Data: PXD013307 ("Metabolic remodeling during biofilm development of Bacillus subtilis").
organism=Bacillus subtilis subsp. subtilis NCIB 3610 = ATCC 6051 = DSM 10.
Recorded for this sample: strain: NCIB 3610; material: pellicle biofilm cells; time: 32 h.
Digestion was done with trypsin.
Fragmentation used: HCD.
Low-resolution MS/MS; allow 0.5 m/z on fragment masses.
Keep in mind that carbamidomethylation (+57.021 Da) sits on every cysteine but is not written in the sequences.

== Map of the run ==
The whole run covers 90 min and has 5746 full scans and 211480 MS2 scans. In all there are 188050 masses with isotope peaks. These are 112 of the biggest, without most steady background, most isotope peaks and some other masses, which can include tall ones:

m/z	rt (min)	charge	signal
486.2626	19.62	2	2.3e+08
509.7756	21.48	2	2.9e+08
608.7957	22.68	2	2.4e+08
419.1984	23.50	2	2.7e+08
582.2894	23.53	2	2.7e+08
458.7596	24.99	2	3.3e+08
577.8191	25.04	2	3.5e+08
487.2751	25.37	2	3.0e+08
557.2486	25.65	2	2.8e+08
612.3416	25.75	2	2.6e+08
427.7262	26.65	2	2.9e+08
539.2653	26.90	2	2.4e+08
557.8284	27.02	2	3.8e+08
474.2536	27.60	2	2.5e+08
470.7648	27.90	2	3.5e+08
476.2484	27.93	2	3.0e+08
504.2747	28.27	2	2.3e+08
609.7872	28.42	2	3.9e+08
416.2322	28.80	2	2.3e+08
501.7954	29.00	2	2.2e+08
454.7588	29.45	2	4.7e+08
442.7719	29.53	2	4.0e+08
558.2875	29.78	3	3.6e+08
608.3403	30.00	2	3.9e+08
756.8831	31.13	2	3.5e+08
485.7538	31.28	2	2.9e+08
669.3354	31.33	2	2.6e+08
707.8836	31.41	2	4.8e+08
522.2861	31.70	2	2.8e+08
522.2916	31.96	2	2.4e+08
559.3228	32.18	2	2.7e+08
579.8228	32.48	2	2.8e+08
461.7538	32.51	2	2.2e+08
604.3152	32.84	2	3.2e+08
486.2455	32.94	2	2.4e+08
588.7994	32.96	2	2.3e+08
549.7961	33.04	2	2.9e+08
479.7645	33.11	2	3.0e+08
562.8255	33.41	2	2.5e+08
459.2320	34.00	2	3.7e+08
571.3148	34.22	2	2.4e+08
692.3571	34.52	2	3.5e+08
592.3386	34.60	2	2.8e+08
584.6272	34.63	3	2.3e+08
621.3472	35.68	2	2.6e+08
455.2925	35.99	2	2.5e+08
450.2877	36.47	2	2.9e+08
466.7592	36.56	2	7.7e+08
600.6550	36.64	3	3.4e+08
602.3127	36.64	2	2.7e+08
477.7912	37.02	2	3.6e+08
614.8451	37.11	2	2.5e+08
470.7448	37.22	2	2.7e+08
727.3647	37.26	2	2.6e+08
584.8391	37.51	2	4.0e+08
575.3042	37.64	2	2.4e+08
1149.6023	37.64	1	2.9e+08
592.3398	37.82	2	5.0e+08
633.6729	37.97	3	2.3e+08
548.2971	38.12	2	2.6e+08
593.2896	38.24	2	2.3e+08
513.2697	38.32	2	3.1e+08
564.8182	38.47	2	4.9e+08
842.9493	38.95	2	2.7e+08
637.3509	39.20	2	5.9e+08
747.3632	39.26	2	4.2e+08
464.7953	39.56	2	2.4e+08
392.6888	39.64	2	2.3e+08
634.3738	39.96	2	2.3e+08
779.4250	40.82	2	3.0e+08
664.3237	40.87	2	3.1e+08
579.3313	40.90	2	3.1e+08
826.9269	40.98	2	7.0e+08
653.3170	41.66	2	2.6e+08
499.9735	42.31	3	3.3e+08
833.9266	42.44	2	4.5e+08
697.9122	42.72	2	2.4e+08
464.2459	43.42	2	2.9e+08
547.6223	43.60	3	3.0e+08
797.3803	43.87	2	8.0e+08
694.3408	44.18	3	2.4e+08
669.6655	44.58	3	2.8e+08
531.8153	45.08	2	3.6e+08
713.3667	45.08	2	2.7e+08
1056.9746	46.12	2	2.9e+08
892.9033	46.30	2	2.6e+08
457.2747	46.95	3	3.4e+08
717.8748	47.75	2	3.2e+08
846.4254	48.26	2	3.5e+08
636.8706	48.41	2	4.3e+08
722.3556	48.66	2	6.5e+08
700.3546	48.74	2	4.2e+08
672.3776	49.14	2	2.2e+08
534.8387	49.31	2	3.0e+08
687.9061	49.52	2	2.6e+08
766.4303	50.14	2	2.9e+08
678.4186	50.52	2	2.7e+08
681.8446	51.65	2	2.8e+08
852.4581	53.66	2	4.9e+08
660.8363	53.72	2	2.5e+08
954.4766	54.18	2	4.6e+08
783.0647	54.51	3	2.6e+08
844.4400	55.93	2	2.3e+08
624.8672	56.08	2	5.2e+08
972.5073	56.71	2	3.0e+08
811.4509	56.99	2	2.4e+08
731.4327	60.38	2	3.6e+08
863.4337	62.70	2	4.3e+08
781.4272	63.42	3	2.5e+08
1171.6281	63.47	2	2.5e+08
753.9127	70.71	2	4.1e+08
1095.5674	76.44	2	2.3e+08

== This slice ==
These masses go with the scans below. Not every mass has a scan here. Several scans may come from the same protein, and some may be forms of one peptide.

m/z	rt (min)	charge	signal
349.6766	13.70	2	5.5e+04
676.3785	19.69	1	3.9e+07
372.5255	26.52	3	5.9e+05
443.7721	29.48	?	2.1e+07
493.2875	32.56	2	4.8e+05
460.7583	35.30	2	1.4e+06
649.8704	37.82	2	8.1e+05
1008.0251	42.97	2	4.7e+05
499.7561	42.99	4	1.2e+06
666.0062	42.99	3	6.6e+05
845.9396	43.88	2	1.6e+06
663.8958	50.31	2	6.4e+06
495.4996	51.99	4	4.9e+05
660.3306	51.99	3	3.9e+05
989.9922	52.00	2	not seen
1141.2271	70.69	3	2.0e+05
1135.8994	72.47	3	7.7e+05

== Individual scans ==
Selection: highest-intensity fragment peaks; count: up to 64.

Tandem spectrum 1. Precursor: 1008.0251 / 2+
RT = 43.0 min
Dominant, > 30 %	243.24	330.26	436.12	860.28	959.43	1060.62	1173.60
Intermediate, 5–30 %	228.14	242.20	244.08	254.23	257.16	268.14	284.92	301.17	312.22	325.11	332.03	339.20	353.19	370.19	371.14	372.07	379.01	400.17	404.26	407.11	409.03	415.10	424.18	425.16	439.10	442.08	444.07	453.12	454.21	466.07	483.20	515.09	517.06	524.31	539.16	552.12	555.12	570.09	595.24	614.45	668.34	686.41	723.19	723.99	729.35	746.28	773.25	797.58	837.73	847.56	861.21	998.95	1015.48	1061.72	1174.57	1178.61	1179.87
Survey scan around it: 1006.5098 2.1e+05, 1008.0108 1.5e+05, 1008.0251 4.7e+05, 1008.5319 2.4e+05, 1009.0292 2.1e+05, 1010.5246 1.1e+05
What each peak is:
- 404.26: y3 +NDR
- 517.06: y4 +I
- 746.28: y7 +GTA
- 860.28: y8 +N
- 959.43: y9 +V
- 1060.62: y10 +T
- 1173.60: y11 +L
- 243.24: b2 +LE
- 330.26: b3 +S
- 686.41: b6 +INE
- 729.35: y7-NH3
- 312.22: b3-H2O
- 539.16: b5-H2O
- 668.34: b6-H2O
- 998.95: precursor-H2O++
- 861.21: y8 13C
- 1061.72: y10 13C
- 1174.57: y11 13C
Best candidate: LESINEGVLTVNGTAINDR
Conf.: 0.99
Runners-up: none in contention

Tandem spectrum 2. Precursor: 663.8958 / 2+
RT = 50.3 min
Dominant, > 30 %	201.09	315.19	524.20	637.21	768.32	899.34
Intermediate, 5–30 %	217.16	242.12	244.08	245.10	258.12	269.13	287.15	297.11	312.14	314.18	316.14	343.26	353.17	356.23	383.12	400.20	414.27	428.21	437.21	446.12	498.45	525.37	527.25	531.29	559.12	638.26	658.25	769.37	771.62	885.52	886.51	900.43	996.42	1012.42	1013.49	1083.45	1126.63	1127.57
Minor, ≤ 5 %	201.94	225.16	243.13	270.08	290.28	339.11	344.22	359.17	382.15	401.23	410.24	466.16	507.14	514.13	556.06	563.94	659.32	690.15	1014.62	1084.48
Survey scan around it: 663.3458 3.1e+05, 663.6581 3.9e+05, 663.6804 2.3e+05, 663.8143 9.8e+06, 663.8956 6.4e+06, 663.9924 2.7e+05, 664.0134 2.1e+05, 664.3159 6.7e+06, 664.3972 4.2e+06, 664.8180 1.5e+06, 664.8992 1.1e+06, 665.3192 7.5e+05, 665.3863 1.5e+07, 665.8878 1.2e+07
What each peak is:
- 343.26: y3 +PVK
- 414.27: y4 +A
- 527.25: y5 +L
- 658.25: y6 +M
- 771.62: y7 +I
- 885.52: y8 +N
- 1013.49: y9 +Q
- 1126.63: y10 +L
- 563.94: y10++
- 201.09: b2 +TV
- 314.18: b3 +L
- 659.32: y6 13C
- 886.51: y8 13C
- 1014.62: y9 13C
- 1127.57: y10 13C
Best candidate: TVLQNIMLAPVK
Conf.: 0.98
Runners-up: none in contention

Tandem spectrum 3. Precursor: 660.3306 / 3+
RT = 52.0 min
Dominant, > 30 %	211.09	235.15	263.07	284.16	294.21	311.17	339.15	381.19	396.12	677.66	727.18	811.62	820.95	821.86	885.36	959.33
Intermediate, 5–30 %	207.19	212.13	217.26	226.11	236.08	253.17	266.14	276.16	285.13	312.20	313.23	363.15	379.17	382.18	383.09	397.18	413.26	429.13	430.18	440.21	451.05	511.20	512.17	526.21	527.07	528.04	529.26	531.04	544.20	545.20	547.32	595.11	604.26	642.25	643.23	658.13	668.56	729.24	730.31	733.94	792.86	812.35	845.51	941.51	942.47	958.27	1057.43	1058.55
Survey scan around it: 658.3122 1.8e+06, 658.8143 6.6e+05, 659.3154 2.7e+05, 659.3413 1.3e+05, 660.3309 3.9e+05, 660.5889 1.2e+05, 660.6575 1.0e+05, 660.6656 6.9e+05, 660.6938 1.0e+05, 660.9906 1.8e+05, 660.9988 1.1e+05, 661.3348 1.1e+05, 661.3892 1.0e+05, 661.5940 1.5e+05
What each peak is:
- 284.16: y2 +HK
- 381.19: y3 +P
- 544.20: y4 +Y
- 941.51: y7 +FHL
- 604.26: y9++ +QH
- 677.66: y10++ +F
- 727.18: y11++ +V
- 792.86: y12++ +M
- 820.95: y13++ +G
- 226.11: b2 +(-17.03)-QN
- 339.15: b3 +I
- 396.12: b4 +G
- 266.14: y2-H2O
- 363.15: y3-H2O
- 526.21: y4-H2O
- 379.17: b4-NH3
- 311.17: a3
- 382.18: y3 13C
- 397.18: b4 13C
- 942.47: y7 13C
Best candidate: (-17.03)-QNIGMVFQHFHLYPHK
Conf.: 0.99
Runners-up: none in contention

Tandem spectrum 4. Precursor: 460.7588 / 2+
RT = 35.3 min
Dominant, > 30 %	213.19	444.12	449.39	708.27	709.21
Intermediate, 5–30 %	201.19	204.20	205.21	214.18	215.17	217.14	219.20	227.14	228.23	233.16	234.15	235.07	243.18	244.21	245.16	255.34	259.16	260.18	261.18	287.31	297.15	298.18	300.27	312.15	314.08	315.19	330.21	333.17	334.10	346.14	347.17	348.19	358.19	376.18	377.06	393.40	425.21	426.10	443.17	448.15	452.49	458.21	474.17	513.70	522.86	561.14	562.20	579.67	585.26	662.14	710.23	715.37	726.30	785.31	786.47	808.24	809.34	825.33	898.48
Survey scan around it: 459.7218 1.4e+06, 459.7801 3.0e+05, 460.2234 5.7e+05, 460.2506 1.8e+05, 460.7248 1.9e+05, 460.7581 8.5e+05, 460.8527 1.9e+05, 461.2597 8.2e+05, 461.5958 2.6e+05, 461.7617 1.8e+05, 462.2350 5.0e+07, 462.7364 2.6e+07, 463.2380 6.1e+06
What each peak is:
- 204.20: y2 +GK
- 333.17: y3 +E
- 448.15: y4 +D
- 561.14: y5 +I
- 708.27: y6 +F
- 213.19: b2 +IV
- 315.19: y3-H2O
Best candidate: IVFIDEGK
Conf.: 0.60
Runners-up: IVFLDEGK, probability 0.25

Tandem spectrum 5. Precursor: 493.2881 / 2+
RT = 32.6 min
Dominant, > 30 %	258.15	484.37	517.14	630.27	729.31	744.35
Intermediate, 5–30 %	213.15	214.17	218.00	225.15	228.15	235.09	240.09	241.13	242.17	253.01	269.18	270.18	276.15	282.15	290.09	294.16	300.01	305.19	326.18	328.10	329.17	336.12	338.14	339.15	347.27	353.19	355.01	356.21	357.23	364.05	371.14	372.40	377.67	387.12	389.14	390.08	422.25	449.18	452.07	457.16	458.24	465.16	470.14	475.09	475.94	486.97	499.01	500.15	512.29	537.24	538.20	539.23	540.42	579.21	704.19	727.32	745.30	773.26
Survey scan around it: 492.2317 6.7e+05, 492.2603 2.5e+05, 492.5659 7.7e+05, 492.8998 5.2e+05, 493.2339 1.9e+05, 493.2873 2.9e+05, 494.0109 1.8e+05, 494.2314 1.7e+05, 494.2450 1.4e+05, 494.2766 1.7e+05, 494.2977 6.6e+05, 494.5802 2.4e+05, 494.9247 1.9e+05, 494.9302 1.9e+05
What each peak is:
- 276.15: y2 +EK
- 389.14: y3 +I
- 517.14: y4 +Q
- 630.27: y5 +L
- 744.35: y6 +N
- 242.17: b2 +QI
- 356.21: b3 +N
- 371.14: y3-H2O
- 727.32: y6-NH3
- 338.14: b3-H2O
- 339.15: b3-NH3
- 579.21: b5-H2O
- 328.10: a3
- 484.37: precursor-H2O++
- 745.30: y6 13C
Best candidate: QINLQIEK
Conf.: 0.99
Runners-up: none in contention

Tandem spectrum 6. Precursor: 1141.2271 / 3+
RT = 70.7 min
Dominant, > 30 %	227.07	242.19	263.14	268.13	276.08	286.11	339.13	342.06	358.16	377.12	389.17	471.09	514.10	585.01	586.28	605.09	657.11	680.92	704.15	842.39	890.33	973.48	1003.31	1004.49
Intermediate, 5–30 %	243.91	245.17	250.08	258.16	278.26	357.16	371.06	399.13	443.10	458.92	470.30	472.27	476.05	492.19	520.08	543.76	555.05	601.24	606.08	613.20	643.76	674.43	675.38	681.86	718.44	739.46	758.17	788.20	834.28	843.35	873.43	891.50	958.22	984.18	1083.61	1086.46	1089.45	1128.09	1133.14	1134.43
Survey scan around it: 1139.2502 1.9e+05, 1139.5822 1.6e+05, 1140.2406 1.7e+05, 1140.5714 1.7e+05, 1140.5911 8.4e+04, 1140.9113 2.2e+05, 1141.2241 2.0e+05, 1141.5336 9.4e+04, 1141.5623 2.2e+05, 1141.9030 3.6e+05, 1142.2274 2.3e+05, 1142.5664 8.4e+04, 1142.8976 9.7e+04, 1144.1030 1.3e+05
What each peak is:
- 278.26: y2 +MK
- 377.12: y3 +V
- 492.19: y4 +D
- 605.09: y5 +L
- 704.15: y6 +V
- 890.33: y8 +GE
- 1003.31: y9 +I
- 1134.43: y10 +M
- 680.92: y12++ +PE
- 242.19: b3 +GLA
- 389.17: b4 +M(+15.99)
- 842.39: b8
- 1086.46: b10 +ML
- 543.76: b10++
- 739.46: b13++ +FDE
- 371.06: b4-H2O
- 973.48: b9 or y18++
- 606.08: y5 13C
- 843.35: b8 13C
- 891.50: y8 13C
Best candidate: GLAM(+15.99)KPEVMLFDEPTSALDPEMIGEVLDVMK
Conf.: 0.95
Runners-up: none in contention

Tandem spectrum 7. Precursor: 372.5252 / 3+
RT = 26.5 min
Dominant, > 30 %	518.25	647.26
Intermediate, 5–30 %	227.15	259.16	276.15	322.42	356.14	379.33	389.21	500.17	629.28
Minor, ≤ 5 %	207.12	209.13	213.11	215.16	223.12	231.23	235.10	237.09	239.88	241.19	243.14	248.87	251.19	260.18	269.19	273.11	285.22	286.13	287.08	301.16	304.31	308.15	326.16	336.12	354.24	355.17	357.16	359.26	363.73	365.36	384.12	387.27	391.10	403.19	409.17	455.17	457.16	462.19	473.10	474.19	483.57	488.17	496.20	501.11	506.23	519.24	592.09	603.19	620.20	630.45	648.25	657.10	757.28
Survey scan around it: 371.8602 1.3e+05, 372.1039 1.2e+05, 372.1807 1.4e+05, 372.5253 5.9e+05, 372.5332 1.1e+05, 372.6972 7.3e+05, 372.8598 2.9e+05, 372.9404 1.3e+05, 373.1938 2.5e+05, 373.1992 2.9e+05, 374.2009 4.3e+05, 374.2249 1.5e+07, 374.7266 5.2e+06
What each peak is:
- 248.87: y4++
- 301.16: b2 +HY
- 473.10: b4 +GD
- 620.20: b5 +F
- 273.11: a2
- 474.19: b4 13C
Best candidate: HYGDFHVLK
Conf.: 0.90
Runners-up: none in contention

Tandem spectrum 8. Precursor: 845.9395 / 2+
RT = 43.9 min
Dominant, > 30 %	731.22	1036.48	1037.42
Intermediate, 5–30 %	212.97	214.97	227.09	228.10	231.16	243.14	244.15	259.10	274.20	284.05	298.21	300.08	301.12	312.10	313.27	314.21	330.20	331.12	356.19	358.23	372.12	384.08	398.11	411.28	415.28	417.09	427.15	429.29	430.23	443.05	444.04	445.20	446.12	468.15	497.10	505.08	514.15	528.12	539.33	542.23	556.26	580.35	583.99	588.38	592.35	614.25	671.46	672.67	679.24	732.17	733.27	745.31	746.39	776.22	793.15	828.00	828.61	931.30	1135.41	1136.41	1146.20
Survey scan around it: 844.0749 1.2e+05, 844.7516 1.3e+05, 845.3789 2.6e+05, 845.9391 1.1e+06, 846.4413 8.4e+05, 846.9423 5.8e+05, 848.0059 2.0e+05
What each peak is:
- 358.23: y3 +NPK
- 429.29: y4 +A
- 592.35: y5 +Y
- 1036.48: y9
- 1135.41: y10 +V
- 227.09: b2 +IL
- 356.19: b3 +E
- 556.26: b5 +EA
- 411.28: y4-H2O
- 430.23: y4 13C
- 1037.42: y9 13C
- 1136.41: y10 13C
Best candidate: ILEEAVPAEFYANPK
Conf.: 0.99
Runners-up: none in contention

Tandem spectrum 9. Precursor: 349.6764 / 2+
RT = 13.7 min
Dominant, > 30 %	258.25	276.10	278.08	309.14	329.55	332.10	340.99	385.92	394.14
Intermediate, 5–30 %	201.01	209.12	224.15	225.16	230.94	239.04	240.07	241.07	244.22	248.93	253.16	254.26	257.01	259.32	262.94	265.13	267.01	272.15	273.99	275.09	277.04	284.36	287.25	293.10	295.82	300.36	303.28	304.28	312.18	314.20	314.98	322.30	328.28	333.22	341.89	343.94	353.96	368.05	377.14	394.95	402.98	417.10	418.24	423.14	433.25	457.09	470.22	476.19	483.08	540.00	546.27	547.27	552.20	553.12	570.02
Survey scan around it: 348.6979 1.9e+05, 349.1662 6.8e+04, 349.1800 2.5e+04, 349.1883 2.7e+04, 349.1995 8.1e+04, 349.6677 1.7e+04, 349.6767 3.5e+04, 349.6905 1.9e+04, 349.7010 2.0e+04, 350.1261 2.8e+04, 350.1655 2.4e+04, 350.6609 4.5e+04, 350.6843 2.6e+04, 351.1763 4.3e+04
What each peak is: no assignments
Best candidate: not identified

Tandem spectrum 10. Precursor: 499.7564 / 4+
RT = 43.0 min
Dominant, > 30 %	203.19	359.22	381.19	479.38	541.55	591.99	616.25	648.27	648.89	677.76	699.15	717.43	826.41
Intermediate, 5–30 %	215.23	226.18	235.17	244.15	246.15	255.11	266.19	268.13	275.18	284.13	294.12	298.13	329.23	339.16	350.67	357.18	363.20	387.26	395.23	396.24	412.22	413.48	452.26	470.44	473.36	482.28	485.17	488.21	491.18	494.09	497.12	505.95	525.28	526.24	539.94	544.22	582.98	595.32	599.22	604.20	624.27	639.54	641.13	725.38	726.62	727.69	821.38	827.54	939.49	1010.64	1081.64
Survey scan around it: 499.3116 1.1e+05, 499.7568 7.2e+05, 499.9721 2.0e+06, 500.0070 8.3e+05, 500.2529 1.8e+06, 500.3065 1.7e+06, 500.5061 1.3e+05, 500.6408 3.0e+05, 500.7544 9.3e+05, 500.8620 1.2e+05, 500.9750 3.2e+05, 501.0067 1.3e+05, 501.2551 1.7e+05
Against scan 3, this peptide measures about 17.03 Da heavier. Shared peaks include that scan's y2, y3, y9++, y10++ and y13++.
What each peak is:
- 284.13: y2 +HK
- 381.19: y3 +P
- 329.23: y5++ +LY
- 539.94: y8++ +HFH
- 604.20: y9++ +Q
- 677.76: y10++ +F
- 821.38: y13++ +GMV
- 266.19: y2-H2O
- 363.20: y3-H2O
- 226.18: b2-NH3
- 339.16: b3-NH3
- 395.23: b4-H2O
- 485.17: y11+++ or b12+++
- 526.24: b5-H2O or y4-H2O
- 544.22: y4 or b5
Best candidate: QNIGMVFQHFHLYPHK
Conf.: 0.99
Runners-up: none in contention

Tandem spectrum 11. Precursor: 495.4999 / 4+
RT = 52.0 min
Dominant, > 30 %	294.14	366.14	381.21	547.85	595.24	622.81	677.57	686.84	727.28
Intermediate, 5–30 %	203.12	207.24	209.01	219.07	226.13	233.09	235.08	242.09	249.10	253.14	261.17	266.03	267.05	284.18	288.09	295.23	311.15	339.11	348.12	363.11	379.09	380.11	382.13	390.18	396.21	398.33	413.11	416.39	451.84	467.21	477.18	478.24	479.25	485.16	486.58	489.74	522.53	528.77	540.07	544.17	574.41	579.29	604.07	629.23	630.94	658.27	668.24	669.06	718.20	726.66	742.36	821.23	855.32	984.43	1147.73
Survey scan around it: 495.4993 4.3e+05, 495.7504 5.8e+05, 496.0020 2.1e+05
Same neutral mass as scan 3, at another charge and at about the same time. Recurring here: that scan's b4, y2, y3, y4, y9++, y10++, y11++ and y13++.
What each peak is:
- 284.18: y2 +HK
- 381.21: y3 +P
- 544.17: y4 +Y
- 540.07: y8++
- 604.07: y9++ +Q
- 677.57: y10++ +F
- 727.28: y11++ +V
- 485.16: y11+++
- 528.77: y12+++ +M
- 821.23: y13++ +G
- 547.85: y13+++
- 226.13: b2 +(-17.03)-QN
- 339.11: b3 +I
- 396.21: b4 +G
- 209.01: b2-NH3
- 379.09: b4-NH3
- 311.15: a3
Best candidate: (-17.03)-QNIGMVFQHFHLYPHK
Conf.: 0.99
Runners-up: none in contention

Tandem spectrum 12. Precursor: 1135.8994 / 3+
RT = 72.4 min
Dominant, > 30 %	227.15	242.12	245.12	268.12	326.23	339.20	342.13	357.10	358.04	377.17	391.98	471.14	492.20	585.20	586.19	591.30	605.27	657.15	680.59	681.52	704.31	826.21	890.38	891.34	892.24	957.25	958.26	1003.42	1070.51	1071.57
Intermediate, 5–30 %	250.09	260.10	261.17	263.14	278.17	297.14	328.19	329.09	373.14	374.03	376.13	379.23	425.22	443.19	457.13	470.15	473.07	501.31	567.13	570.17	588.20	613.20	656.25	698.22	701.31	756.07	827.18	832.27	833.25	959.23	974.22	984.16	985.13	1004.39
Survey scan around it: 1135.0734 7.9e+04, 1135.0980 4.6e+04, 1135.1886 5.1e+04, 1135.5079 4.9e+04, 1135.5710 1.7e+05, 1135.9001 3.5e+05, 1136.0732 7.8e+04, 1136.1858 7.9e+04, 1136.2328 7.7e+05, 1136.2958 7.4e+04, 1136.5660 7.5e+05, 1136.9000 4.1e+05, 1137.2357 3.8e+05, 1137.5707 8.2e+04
Relative to scan 6, this peptide measures about 15.98 Da lighter. Shared peaks include scan 6's b3, y2, y3, y4, y5, y6, y8 and y9. Moved by the same mass: scan 6's b4 to 373.14, b10 to 1070.51.
What each peak is:
- 278.17: y2 +MK
- 377.17: y3 +V
- 492.20: y4 +D
- 605.27: y5 +L
- 704.31: y6 +V
- 890.38: y8 +GE
- 1003.42: y9 +I
- 242.12: b3 +GLA
- 373.14: b4 +M
- 501.31: b5 +K
- 1070.51: b10
- 260.10: y2-H2O
- 588.20: y5-NH3
- 891.34: y8 13C
- 1004.39: y9 13C
Best candidate: GLAMKPEVMLFDEPTSALDPEMIGEVLDVMK
Conf.: 0.99
Runners-up: none in contention

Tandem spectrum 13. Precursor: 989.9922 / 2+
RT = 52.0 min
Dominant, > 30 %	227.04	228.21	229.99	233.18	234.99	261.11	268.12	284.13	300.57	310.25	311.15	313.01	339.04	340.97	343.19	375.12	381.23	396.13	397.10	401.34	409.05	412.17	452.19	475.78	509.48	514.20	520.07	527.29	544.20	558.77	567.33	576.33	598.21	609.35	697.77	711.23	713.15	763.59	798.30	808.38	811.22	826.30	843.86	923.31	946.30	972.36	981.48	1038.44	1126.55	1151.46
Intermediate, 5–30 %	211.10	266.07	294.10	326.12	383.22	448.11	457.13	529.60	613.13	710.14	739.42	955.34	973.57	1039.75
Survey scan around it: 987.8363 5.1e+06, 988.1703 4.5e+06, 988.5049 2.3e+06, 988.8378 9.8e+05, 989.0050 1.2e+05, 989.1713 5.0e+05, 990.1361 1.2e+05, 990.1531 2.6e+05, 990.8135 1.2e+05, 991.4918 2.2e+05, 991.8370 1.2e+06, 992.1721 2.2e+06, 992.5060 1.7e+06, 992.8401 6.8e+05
Same neutral mass as scan 3, at another charge and at about the same time. The peaks in common include scan 3's b3, b4, y2, y3 and y4.
What each peak is:
- 284.13: y2 +HK
- 381.23: y3 +P
- 544.20: y4 +Y
- 339.04: b3 +(-17.03)-QNI
- 396.13: b4 +G
- 1038.44: b9
- 266.07: y2-H2O
Best candidate: (-17.03)-QNIGMVFQHFHLYPHK
Conf.: 0.90
Runners-up: none in contention

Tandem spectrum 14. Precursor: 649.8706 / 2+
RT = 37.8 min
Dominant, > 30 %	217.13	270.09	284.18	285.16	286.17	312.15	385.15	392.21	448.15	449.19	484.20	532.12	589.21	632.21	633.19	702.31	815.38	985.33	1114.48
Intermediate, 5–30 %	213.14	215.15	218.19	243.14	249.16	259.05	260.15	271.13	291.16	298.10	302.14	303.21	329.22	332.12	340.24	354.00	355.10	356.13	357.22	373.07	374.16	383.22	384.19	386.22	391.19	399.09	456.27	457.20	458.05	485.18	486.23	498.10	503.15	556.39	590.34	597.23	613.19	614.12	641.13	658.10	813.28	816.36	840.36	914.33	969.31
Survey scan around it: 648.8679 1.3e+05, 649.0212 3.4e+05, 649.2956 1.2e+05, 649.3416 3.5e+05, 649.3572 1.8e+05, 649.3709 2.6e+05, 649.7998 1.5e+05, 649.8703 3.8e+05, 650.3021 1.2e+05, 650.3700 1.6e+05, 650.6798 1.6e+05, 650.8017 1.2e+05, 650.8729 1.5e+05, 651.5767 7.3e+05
What each peak is:
- 291.16: y3 +SGK
- 532.12: y6 +PSG
- 589.21: y7 +G
- 702.31: y8 +I
- 815.38: y9 +I
- 914.33: y10 +V
- 286.17: b3 +GEV
- 385.15: b4 +V
- 484.20: b5 +V
- 597.23: b6 +I
- 357.22: a4
- 456.27: a5
- 386.22: b4 13C
- 590.34: y7 13C
- 816.36: y9 13C
Best candidate: GEVVVIIGPSGSGK
Conf.: 0.99
Runners-up: none in contention

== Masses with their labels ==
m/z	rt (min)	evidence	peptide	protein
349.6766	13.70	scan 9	unknown	-
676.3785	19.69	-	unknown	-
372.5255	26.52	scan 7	HYGDFHVLK	glnQ
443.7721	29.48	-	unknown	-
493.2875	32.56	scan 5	QINLQIEK	glnQ
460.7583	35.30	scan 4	IVFIDEGK (I or L uncertain)	glnQ
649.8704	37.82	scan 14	GEVVVIIGPSGSGK	glnQ
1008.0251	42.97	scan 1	LESINEGVLTVNGTAINDR	glnQ
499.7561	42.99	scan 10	QNIGMVFQHFHLYPHK	glnQ
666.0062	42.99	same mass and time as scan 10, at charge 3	QNIGMVFQHFHLYPHK	glnQ
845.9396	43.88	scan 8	ILEEAVPAEFYANPK	glnQ
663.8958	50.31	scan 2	TVLQNIMLAPVK	glnQ
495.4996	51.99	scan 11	(-17.03)-QNIGMVFQHFHLYPHK	glnQ
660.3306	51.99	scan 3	(-17.03)-QNIGMVFQHFHLYPHK	glnQ
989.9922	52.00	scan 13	(-17.03)-QNIGMVFQHFHLYPHK	glnQ
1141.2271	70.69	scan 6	GLAM(+15.99)KPEVMLFDEPTSALDPEMIGEVLDVMK	glnQ
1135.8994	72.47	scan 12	GLAMKPEVMLFDEPTSALDPEMIGEVLDVMK	glnQ

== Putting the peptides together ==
- Scans 1, 2, 3, 4, 5, 6, 7, 8, 10, 11, 12, 13 and 14: 9 peptides of Glutamine transport ATP-binding protein GlnQ (glnQ, O34677). These scans cover residues 10-40, 50-68, 77-104, 150-180 and 206-228 of its 242 residues.